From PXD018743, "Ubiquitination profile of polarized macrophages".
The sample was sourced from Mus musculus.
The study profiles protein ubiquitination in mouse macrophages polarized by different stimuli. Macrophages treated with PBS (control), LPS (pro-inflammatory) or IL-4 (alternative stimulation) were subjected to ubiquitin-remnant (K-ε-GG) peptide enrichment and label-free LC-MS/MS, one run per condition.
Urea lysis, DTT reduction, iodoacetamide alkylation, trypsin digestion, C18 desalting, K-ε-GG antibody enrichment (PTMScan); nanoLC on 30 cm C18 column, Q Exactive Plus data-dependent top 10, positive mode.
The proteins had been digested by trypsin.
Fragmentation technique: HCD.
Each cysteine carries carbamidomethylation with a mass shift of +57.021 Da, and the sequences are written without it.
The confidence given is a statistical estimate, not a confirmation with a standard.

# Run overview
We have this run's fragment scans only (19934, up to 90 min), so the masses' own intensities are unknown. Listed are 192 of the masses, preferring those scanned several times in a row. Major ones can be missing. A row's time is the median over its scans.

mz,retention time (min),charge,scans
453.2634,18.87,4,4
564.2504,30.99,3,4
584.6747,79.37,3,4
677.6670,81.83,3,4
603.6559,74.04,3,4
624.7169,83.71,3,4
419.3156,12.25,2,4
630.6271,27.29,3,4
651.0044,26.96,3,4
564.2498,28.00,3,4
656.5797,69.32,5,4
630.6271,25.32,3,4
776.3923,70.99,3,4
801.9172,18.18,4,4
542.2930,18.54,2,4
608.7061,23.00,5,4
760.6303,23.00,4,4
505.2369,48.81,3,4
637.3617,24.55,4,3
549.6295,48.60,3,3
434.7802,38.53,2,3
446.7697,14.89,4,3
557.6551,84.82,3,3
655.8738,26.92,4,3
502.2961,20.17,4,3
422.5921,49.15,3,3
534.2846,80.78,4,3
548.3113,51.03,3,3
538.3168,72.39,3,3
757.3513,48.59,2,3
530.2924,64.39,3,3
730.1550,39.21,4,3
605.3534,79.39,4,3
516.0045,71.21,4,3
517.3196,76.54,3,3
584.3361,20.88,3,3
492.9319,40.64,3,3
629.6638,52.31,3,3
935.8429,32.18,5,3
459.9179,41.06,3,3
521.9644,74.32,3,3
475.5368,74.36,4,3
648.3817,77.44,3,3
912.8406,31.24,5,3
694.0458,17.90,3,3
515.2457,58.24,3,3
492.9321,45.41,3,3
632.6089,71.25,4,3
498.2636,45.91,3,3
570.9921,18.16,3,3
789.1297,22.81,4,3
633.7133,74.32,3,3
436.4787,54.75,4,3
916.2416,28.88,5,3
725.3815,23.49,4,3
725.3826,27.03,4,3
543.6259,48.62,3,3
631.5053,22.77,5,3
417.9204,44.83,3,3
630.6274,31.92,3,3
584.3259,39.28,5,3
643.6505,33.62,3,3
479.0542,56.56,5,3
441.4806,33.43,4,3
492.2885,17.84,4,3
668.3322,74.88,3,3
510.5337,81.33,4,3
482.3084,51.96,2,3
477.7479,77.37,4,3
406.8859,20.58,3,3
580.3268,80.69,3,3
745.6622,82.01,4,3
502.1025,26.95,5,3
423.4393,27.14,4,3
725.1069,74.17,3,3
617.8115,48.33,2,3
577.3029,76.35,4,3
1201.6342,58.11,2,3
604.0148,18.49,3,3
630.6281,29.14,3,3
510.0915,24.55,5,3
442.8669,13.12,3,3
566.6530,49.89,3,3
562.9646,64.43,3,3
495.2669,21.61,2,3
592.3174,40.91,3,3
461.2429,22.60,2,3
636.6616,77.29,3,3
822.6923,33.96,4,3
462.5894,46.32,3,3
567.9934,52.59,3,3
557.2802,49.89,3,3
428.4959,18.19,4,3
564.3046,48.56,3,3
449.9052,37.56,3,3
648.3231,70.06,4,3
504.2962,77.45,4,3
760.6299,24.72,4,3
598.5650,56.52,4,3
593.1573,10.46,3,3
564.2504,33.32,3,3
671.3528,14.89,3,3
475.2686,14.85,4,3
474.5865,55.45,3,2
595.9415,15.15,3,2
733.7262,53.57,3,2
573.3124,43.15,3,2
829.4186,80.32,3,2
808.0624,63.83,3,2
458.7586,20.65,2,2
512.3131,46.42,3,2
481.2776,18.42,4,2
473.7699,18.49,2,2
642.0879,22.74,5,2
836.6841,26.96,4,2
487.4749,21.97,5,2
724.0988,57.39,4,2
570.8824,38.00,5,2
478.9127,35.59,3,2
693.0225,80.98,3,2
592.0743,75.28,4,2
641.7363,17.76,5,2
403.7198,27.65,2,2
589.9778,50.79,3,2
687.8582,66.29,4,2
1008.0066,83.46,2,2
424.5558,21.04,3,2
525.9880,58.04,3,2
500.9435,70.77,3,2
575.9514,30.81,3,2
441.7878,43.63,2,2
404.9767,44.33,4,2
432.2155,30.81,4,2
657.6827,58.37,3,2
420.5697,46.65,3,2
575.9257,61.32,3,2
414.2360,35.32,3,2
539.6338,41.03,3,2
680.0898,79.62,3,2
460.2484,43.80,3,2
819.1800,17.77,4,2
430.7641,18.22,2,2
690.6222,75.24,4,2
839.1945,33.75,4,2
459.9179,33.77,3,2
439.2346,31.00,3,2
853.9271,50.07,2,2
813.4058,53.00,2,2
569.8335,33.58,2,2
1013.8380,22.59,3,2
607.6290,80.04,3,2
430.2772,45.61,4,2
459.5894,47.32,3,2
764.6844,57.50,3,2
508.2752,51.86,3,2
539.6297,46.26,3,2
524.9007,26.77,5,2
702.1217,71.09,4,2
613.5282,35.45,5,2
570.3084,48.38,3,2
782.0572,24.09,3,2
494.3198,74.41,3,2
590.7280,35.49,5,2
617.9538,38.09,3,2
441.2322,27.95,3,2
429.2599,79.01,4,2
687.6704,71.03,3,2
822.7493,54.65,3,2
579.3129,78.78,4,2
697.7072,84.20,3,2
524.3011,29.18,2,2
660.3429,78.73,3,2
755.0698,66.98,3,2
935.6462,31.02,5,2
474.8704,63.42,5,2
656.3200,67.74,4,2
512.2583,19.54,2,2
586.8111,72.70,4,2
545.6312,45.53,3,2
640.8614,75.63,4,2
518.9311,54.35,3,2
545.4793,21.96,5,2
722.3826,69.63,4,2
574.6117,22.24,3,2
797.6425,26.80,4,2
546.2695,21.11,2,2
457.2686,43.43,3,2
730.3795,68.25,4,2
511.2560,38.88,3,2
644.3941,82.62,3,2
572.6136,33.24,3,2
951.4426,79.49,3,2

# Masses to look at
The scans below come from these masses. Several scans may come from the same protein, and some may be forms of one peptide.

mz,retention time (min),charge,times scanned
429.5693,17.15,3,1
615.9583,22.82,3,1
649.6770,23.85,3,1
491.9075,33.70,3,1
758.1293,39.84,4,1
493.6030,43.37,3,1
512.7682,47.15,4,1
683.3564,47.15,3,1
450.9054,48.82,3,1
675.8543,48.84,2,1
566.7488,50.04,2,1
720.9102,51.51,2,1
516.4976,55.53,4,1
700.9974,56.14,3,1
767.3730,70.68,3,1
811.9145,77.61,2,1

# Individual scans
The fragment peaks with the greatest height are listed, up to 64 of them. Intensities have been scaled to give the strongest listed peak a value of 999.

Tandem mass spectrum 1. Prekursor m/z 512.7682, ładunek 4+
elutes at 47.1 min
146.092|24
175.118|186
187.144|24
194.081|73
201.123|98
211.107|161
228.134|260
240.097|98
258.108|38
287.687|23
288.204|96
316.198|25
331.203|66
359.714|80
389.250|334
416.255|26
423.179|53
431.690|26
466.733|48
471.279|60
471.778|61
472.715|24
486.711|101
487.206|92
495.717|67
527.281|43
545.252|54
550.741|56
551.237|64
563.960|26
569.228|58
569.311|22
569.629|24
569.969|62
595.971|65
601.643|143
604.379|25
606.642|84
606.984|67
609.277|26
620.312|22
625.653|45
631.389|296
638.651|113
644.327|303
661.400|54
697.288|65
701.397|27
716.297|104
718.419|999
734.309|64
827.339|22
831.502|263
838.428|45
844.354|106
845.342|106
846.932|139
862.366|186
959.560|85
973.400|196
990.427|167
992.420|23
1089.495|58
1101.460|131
Leading candidate: VQQGERDFEQISK[GG]TIR
Confidence: 99%
Source protein: Sorting nexin-2 (Snx2, Q9CWK8)
Labelled peaks:
175.12 y1
288.20 y2
389.25 y3
631.39 y4
316.20 y4++
718.42 y5
359.71 y5++
831.50 y6
416.26 y6++
959.56 y7
846.93 y13++
228.13 b2
1089.50 b9
545.25 b9++
609.28 b10++
701.40 y5-NH3
471.28 y7-H2O++
838.43 y13-NH3++
211.11 b2-NH3
201.12 internal IS
240.10 internal EQ-H2O
258.11 internal EQ
471.78 y7-H2O++ iso1

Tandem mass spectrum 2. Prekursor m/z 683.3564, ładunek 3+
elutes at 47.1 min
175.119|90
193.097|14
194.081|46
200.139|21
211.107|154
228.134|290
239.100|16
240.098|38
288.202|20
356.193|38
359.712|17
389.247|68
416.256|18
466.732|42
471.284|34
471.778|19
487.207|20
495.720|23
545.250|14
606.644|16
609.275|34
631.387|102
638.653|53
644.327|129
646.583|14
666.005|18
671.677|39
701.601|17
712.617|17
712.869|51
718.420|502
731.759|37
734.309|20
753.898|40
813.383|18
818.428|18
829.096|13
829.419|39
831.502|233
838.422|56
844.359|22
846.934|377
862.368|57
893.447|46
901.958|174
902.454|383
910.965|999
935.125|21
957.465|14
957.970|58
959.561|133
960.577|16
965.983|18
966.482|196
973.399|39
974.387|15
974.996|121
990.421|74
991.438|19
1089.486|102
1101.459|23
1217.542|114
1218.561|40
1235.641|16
The same neutral mass as scan 1, at another charge and at about the same time. Shared peaks include scan 1's y3, y4, y5, y5++, y6, y6++, y7 and y13++.
Leading candidate: VQQGERDFEQISK[GG]TIR
Confidence: 99%
Source protein: Sorting nexin-2 (Snx2, Q9CWK8)
Labelled peaks:
175.12 y1
288.20 y2
389.25 y3
631.39 y4
718.42 y5
359.71 y5++
831.50 y6
416.26 y6++
959.56 y7
753.90 y11++
818.43 y12++
846.93 y13++
910.97 y14++
975.00 y15++
228.13 b2
356.19 b3
813.38 b7
1089.49 b9
545.25 b9++
1217.54 b10
609.28 b10++
471.28 y7-H2O++
838.42 y13-NH3++
901.96 y14-H2O++
902.45 y14-NH3++
965.98 y15-H2O++
966.48 y15-NH3++
211.11 b2-NH3
200.14 a2

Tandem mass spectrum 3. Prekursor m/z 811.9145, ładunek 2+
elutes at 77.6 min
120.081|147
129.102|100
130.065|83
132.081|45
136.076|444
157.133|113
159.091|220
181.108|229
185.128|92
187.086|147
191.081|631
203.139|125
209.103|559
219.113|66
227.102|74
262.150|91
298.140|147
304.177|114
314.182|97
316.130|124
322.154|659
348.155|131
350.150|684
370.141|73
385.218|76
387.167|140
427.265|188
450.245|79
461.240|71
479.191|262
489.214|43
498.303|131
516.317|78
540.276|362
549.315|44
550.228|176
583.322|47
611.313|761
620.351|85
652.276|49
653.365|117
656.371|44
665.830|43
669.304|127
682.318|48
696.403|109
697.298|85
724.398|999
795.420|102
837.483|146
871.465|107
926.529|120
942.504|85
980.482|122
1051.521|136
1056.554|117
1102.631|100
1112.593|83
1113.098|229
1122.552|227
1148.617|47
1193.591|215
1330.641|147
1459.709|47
Leading candidate: YWEAFLPEAK[GG]AIA
Confidence: 75%
Source protein: Sorting nexin-2 (Snx2, Q9CWK8), if the peptide is right
Labelled peaks:
203.14 y2
516.32 y4
926.53 y8
350.15 b2
479.19 b3
550.23 b4
697.30 b5
185.13 y2-H2O
498.30 y4-H2O
322.15 a2
669.30 a5
298.14 internal PEA
348.16 internal EAF
385.22 internal AK[GG]A
387.17 internal WEA
427.27 internal K[GG]AI
461.24 internal EAFL
540.28 internal PEAK[GG]
611.31 internal PEAK[GG]A
724.40 internal PEAK[GG]AI
120.08 immonium F
136.08 immonium Y
159.09 immonium W
Probably co-isolated: HALGAVAQLLQHAAAGQIFSGESR, charge 3, m/z 811.43; its peaks: b2 209.10, y2 262.15, b5 450.25, b6 549.32, b7 620.35, y6 682.32, y9 980.48, y10 1051.52, b11 1102.63, y11 1122.55, y12 1193.59, y13 1330.64

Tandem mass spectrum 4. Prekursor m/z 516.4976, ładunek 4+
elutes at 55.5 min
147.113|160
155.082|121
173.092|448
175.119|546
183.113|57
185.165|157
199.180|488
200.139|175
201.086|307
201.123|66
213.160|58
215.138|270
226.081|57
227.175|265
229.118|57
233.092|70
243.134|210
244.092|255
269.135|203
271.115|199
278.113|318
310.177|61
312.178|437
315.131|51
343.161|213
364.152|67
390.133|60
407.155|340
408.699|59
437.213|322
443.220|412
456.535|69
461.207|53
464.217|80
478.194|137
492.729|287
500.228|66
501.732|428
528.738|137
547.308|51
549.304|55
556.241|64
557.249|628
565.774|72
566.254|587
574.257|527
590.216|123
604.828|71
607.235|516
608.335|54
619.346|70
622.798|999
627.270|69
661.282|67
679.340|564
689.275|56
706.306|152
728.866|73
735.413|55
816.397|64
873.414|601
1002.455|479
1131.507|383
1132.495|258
Leading candidate: AEYNEVLLEEGK[GG]MMHR
Confidence: 99%
Source protein: Receptor-interacting serine/threonine-protein kinase 1 (Ripk1, Q60855)
Labelled peaks:
175.12 y1
312.18 y2
443.22 y3
574.26 y4
816.40 y5
408.70 y5++
873.41 y6
437.21 y6++
1002.46 y7
501.73 y7++
1131.51 y8
566.25 y8++
622.80 y9++
679.34 y10++
728.87 y11++
201.09 b2
364.15 b3
478.19 b4
607.24 b5
706.31 b6
492.73 y7-H2O++
557.25 y8-H2O++
590.22 b5-NH3
689.28 b6-NH3
173.09 a2
185.17 internal VL-CO
199.18 internal LL-CO
201.12 internal EV-CO
213.16 internal VL
215.14 internal LE-CO
226.08 internal NE-H2O
227.18 internal LL
229.12 internal EV
243.13 internal LE
244.09 internal NE
278.11 internal YN
343.16 internal NEV
407.16 internal EYN

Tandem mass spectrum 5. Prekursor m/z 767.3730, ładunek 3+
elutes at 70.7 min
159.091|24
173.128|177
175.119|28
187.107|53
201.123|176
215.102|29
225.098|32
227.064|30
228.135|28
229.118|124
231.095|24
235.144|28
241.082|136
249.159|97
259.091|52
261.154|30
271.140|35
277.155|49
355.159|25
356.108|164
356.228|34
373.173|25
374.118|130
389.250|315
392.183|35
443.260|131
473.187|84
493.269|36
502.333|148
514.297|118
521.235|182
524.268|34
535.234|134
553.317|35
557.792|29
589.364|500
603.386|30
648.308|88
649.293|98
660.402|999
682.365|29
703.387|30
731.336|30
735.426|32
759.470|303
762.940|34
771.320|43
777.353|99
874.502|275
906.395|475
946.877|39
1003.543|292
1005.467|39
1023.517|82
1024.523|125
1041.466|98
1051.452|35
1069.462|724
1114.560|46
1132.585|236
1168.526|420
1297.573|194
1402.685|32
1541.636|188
Leading candidate: YLSHFEEYVEEDVASLK[GG]K
Confidence: 75%
Other possibilities: YLSHFEEYVEEDVASLKK[GG] (25%)
Too few site-determining ions to place the modification firmly.
Source protein: Receptor-interacting serine/threonine-protein kinase 1 (Ripk1, Q60855)
Labelled peaks for the first candidate:
389.25 y2
502.33 y3
589.36 y4
660.40 y5
759.47 y6
874.50 y7
1003.54 y8
1132.59 y9
277.16 b2
648.31 b5
777.35 b6
906.40 b7
1069.46 b8
535.23 b8++
1168.53 b9
1297.57 b10
649.29 b10++
1541.64 b12
771.32 b12++
493.27 y8-H2O++
1114.56 y9-H2O
557.79 y9-H2O++
1051.45 b8-H2O
249.16 a2
1041.47 a8
173.13 internal LS-CO
187.11 internal DV-CO
201.12 internal LS
215.10 internal DV
225.10 internal SH
229.12 internal VE
231.10 internal EE-CO
241.08 internal EE-H2O
259.09 internal EE
356.11 internal EED-H2O
356.23 internal LK[GG]
373.17 internal DVAS
374.12 internal EED
392.18 internal EYV
443.26 internal SLK[GG]
473.19 internal VEED
514.30 internal ASLK[GG]

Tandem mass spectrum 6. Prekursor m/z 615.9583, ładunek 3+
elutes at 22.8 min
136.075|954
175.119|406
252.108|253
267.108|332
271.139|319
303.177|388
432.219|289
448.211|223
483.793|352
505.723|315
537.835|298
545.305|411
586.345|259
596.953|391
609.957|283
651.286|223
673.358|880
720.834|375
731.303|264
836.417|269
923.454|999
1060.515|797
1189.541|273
Leading candidate: YK[GG]NHEHSYQLEQR
Confidence: 99%
Source protein: Ankyrin repeat and IBR domain-containing protein 1 (Ankib1, Q6ZPS6)
Labelled peaks:
175.12 y1
303.18 y2
432.22 y3
545.31 y4
673.36 y5
836.42 y6
923.45 y7
1060.52 y8
1189.54 y9
720.83 y11++
505.72 b7++
651.29 b9++
609.96 precursor-H2O+++
252.11 internal NH
267.11 internal HE
136.08 immonium Y

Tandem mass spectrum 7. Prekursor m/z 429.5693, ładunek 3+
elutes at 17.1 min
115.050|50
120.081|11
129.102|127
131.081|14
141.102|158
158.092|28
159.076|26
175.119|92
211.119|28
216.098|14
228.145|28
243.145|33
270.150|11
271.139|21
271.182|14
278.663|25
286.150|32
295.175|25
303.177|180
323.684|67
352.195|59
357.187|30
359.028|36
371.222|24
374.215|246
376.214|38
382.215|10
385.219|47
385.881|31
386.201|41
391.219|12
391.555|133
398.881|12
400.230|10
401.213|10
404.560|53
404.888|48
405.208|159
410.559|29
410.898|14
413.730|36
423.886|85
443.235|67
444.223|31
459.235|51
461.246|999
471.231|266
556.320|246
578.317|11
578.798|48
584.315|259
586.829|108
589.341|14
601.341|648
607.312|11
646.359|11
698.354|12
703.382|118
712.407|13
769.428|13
Leading candidate: ARENIK[GG]SAGAR
Confidence: 99%
Source protein: Receptor-interacting serine/threonine-protein kinase 1 (Ripk1, Q60855)
Labelled peaks:
175.12 y1
303.18 y3
374.22 y4
461.25 y5
703.38 y6
352.20 y6++
228.15 b2
357.19 b3
471.23 b4
584.32 b5
413.73 b6++
158.09 y1-NH3
286.15 y3-NH3
443.24 y5-H2O
444.22 y5-NH3
211.12 b2-NH3
556.32 a5
131.08 internal SA-CO
159.08 internal SA
216.10 internal SAG
401.21 internal K[GG]SA

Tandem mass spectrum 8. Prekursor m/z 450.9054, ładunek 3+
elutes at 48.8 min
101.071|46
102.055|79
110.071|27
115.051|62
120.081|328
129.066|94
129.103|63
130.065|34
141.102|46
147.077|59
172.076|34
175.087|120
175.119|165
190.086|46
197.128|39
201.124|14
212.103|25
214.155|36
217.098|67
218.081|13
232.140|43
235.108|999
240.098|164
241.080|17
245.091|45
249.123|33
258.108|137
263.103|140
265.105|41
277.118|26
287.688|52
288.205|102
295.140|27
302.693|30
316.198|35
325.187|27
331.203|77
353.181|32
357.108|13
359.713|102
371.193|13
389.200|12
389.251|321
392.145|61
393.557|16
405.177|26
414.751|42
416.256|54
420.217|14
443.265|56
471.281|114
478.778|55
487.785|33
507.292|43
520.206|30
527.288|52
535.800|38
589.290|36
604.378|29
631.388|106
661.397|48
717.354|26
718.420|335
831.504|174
Against scan 1, this peptide measures about 697.35 Da lighter. Shared peaks include scan 1's y2, y3, y4, y4++, y5, y5++, y6 and y6++. Moved by the same mass: scan 1's b9 to 392.15 (b3 here).
Leading candidate: DFEQISK[GG]TIR
Confidence: 99%
Source protein: Sorting nexin-2 (Snx2, Q9CWK8)
Labelled peaks:
175.12 y1
288.21 y2
389.25 y3
631.39 y4
316.20 y4++
718.42 y5
359.71 y5++
831.50 y6
416.26 y6++
263.10 b2
392.15 b3
520.21 b4
471.28 y7-H2O++
535.80 y8-H2O++
245.09 b2-H2O
235.11 a2
201.12 internal IS
240.10 internal EQ-H2O
249.12 internal FE-CO
258.11 internal EQ
277.12 internal FE
353.18 internal EQI-H2O
371.19 internal EQI
405.18 internal FEQ
443.27 internal ISK[GG]
101.07 immonium Q
102.06 immonium E
120.08 immonium F

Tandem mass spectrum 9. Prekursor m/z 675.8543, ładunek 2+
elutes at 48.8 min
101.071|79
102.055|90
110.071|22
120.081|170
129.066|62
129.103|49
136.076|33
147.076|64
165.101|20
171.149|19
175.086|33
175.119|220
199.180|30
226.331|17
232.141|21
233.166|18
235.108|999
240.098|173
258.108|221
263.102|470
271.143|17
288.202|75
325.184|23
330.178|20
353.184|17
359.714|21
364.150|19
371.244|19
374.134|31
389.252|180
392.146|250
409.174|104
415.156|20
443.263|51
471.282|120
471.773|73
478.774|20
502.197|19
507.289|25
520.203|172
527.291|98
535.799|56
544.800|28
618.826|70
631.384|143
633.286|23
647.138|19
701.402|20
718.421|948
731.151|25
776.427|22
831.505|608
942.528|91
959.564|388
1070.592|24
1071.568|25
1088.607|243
The same neutral mass as scan 8, in a different charge state and at about the same time. The peaks in common include scan 8's b4, y1, y2, y3, y4, y5, y5++ and y6.
Leading candidate: DFEQISK[GG]TIR
Confidence: 99%
Source protein: Sorting nexin-2 (Snx2, Q9CWK8)
Labelled peaks:
175.12 y1
288.20 y2
389.25 y3
631.38 y4
718.42 y5
359.71 y5++
831.51 y6
959.56 y7
1088.61 y8
263.10 b2
392.15 b3
520.20 b4
633.29 b5
371.24 y3-H2O
942.53 y7-NH3
471.28 y7-H2O++
471.77 y7-NH3++
1070.59 y8-H2O
535.80 y8-H2O++
374.13 b3-H2O
502.20 b4-H2O
235.11 a2
364.15 a3
240.10 internal EQ-H2O
258.11 internal EQ
330.18 internal SK[GG]
443.26 internal ISK[GG]
101.07 immonium Q
102.06 immonium E
120.08 immonium F

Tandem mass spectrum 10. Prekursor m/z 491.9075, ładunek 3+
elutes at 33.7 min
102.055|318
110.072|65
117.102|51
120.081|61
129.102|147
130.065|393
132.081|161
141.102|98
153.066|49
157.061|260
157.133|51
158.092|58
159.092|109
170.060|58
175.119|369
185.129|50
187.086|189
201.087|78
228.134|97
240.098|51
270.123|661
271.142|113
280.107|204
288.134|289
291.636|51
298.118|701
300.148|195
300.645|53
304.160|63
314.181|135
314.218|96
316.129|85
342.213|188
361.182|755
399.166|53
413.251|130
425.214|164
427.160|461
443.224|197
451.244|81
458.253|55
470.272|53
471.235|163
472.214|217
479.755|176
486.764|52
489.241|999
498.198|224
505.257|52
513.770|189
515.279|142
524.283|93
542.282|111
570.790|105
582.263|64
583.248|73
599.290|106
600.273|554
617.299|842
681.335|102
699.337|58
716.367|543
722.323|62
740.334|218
Leading candidate: EWEAK[GG]VQQGER
Confidence: 99%
Source protein: Sorting nexin-2 (Snx2, Q9CWK8)
Labelled peaks:
175.12 y1
304.16 y2
361.18 y3
489.24 y4
617.30 y5
716.37 y6
479.76 y7++
515.28 y8++
316.13 b2
158.09 y1-NH3
471.24 y4-H2O
472.21 y4-NH3
599.29 y5-H2O
600.27 y5-NH3
300.15 y5-H2O++
699.34 y6-NH3
570.79 y9-H2O++
298.12 b2-H2O
427.16 b3-H2O
498.20 b4-H2O
740.33 b5-H2O
102.06 a1
288.13 a2
201.09 internal EA
228.13 internal VQ
314.18 internal AK[GG]
314.22 internal K[GG]V-CO
342.21 internal K[GG]V
413.25 internal AK[GG]V
425.21 internal EAK[GG]-H2O
443.22 internal EAK[GG]
470.27 internal K[GG]VQ
159.09 immonium W

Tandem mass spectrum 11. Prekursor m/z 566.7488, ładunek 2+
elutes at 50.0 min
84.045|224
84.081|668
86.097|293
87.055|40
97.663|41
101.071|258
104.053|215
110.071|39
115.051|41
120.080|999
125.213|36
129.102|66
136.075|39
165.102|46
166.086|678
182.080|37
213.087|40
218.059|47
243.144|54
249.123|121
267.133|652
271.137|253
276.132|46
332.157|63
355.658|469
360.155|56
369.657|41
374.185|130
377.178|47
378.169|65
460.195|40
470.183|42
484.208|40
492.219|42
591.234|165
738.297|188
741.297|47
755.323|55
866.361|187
Leading candidate: not identified

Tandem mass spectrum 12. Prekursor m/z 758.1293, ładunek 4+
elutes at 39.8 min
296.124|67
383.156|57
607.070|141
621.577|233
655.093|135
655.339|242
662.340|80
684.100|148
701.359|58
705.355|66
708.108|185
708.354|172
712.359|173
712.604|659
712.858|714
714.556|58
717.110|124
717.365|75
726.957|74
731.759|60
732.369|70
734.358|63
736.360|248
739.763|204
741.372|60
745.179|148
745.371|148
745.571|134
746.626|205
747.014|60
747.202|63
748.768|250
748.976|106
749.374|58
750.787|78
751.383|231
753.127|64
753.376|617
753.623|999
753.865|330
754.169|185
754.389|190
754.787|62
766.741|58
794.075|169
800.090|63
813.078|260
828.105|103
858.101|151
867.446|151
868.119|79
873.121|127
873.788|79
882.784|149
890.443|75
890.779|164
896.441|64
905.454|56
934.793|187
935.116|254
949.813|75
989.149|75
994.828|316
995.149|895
Leading candidate: unidentified

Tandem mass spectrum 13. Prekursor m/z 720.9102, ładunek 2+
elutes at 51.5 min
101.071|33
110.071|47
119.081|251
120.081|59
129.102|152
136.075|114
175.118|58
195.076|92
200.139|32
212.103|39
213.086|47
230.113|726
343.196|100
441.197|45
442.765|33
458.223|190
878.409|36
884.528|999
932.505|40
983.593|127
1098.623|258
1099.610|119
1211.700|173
Leading candidate: TQIDVPLSLK[GG]GR
Confidence: 90%
Source protein: Receptor-interacting serine/threonine-protein kinase 1 (Ripk1, Q60855)
Labelled peaks:
175.12 y1
884.53 y7
442.77 y7++
983.59 y8
1098.62 y9
1211.70 y10
230.11 b2
343.20 b3
458.22 b4
212.10 b2-H2O
213.09 b2-NH3
441.20 b4-NH3
101.07 immonium Q

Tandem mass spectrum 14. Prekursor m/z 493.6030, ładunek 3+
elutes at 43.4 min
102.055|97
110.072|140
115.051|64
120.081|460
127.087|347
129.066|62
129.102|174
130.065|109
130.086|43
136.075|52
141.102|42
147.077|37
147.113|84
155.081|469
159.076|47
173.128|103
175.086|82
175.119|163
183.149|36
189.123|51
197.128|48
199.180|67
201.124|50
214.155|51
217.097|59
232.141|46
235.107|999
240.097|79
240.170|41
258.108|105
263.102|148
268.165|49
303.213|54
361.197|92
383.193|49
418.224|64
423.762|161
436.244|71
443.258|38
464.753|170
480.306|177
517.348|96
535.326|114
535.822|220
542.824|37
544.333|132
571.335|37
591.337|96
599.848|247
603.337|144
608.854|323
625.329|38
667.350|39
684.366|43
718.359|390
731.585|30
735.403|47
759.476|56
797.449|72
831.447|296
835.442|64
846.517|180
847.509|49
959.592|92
Relative to scan 8, this peptide measures about 128.09 Da heavier. Recurring here: that scan's b2. Moved by the same mass, divided by the ion's charge: scan 8's y1 to 303.21 (y2 here), y3 to 517.35 (y4 here), y5 to 846.52 (y6 here), y5++ to 423.76 (y6++ here), y6 to 959.59 (y7 here).
Leading candidate: DFEQISK[GG]TIRK
Confidence: 99%
Source protein: Sorting nexin-2 (Snx2, Q9CWK8)
Labelled peaks:
147.11 y1
303.21 y2
517.35 y4
846.52 y6
423.76 y6++
959.59 y7
480.31 y7++
544.33 y8++
608.85 y9++
263.10 b2
129.10 y1-H2O
130.09 y1-NH3
535.33 y8-H2O++
535.82 y8-NH3++
599.85 y9-H2O++
235.11 a2
173.13 internal IS-CO
201.12 internal IS
240.10 internal EQ-H2O
258.11 internal EQ
102.06 immonium E
120.08 immonium F

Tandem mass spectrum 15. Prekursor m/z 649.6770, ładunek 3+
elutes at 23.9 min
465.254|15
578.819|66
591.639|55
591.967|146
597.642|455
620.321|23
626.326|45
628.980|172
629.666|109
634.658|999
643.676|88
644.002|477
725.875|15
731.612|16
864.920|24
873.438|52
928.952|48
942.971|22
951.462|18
Leading candidate: unassigned

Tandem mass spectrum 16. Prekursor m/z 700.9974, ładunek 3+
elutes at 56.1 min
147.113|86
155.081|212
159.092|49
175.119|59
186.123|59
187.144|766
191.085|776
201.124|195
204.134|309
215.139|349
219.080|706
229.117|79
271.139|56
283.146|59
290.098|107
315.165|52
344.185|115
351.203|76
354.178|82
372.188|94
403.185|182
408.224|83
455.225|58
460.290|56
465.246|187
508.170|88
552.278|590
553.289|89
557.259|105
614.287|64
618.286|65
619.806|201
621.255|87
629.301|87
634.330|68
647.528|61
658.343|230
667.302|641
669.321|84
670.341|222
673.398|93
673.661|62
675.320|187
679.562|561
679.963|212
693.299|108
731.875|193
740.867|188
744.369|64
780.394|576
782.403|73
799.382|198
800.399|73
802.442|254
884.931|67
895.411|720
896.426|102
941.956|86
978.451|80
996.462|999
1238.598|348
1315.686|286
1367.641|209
Leading candidate: M[Oxidation]ASSDLLEK[GG]TDLDSGGFGK
Confidence: 99%
Source protein: Receptor-interacting serine/threonine-protein kinase 1 (Ripk1, Q60855)
Labelled peaks:
147.11 y1
204.13 y2
351.20 y3
408.22 y4
465.25 y5
552.28 y6
667.30 y7
780.39 y8
895.41 y9
996.46 y10
1238.60 y11
619.81 y11++
1367.64 y12
740.87 y13++
941.96 y17++
219.08 b2
508.17 b5
621.26 b6
186.12 y2-H2O
978.45 y10-H2O
675.32 y12-H2O++
155.08 b2-CH4SO
557.26 b6-CH4SO
670.34 b7-CH4SO
799.38 b8-CH4SO
191.09 a2
201.12 internal DL-CO
229.12 internal DL
290.10 internal SSD
354.18 internal EK[GG]-H2O
372.19 internal EK[GG]
403.19 internal SSDL

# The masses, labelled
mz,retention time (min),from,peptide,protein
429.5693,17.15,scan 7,ARENIK[GG]SAGAR,Ripk1
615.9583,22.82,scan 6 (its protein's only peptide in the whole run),YK[GG]NHEHSYQLEQR,Ankib1 (rests on one peptide)
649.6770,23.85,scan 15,unknown,-
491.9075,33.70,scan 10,EWEAK[GG]VQQGER,Snx2
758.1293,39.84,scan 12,unknown,-
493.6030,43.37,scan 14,DFEQISK[GG]TIRK,Snx2
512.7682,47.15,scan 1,VQQGERDFEQISK[GG]TIR,Snx2
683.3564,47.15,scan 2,VQQGERDFEQISK[GG]TIR,Snx2
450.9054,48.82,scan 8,DFEQISK[GG]TIR,Snx2
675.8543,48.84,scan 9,DFEQISK[GG]TIR,Snx2
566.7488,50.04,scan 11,unknown,-
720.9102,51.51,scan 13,TQIDVPLSLK[GG]GR,Ripk1
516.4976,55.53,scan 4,AEYNEVLLEEGK[GG]MMHR,Ripk1
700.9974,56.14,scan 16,M[Oxidation]ASSDLLEK[GG]TDLDSGGFGK,Ripk1
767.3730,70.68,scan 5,YLSHFEEYVEEDVASLK[GG]K (site uncertain),Ripk1
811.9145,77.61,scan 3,YWEAFLPEAK[GG]AIA (uncertain),"Snx2, if the peptide is right"

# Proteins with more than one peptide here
- Scans 1, 2, 8, 9, 10 and 14: 4 peptides of Sorting nexin-2 (Snx2, Q9CWK8). These scans cover residues 452-473 of its 519 residues. Scan 3 may belong here too.
- Scans 4, 5, 7, 13 and 16: 5 peptides of Receptor-interacting serine/threonine-protein kinase 1 (Ripk1, Q60855). These scans cover residues 12-30, 54-69, 106-117, 290-307 and 424-434 of its 656 residues.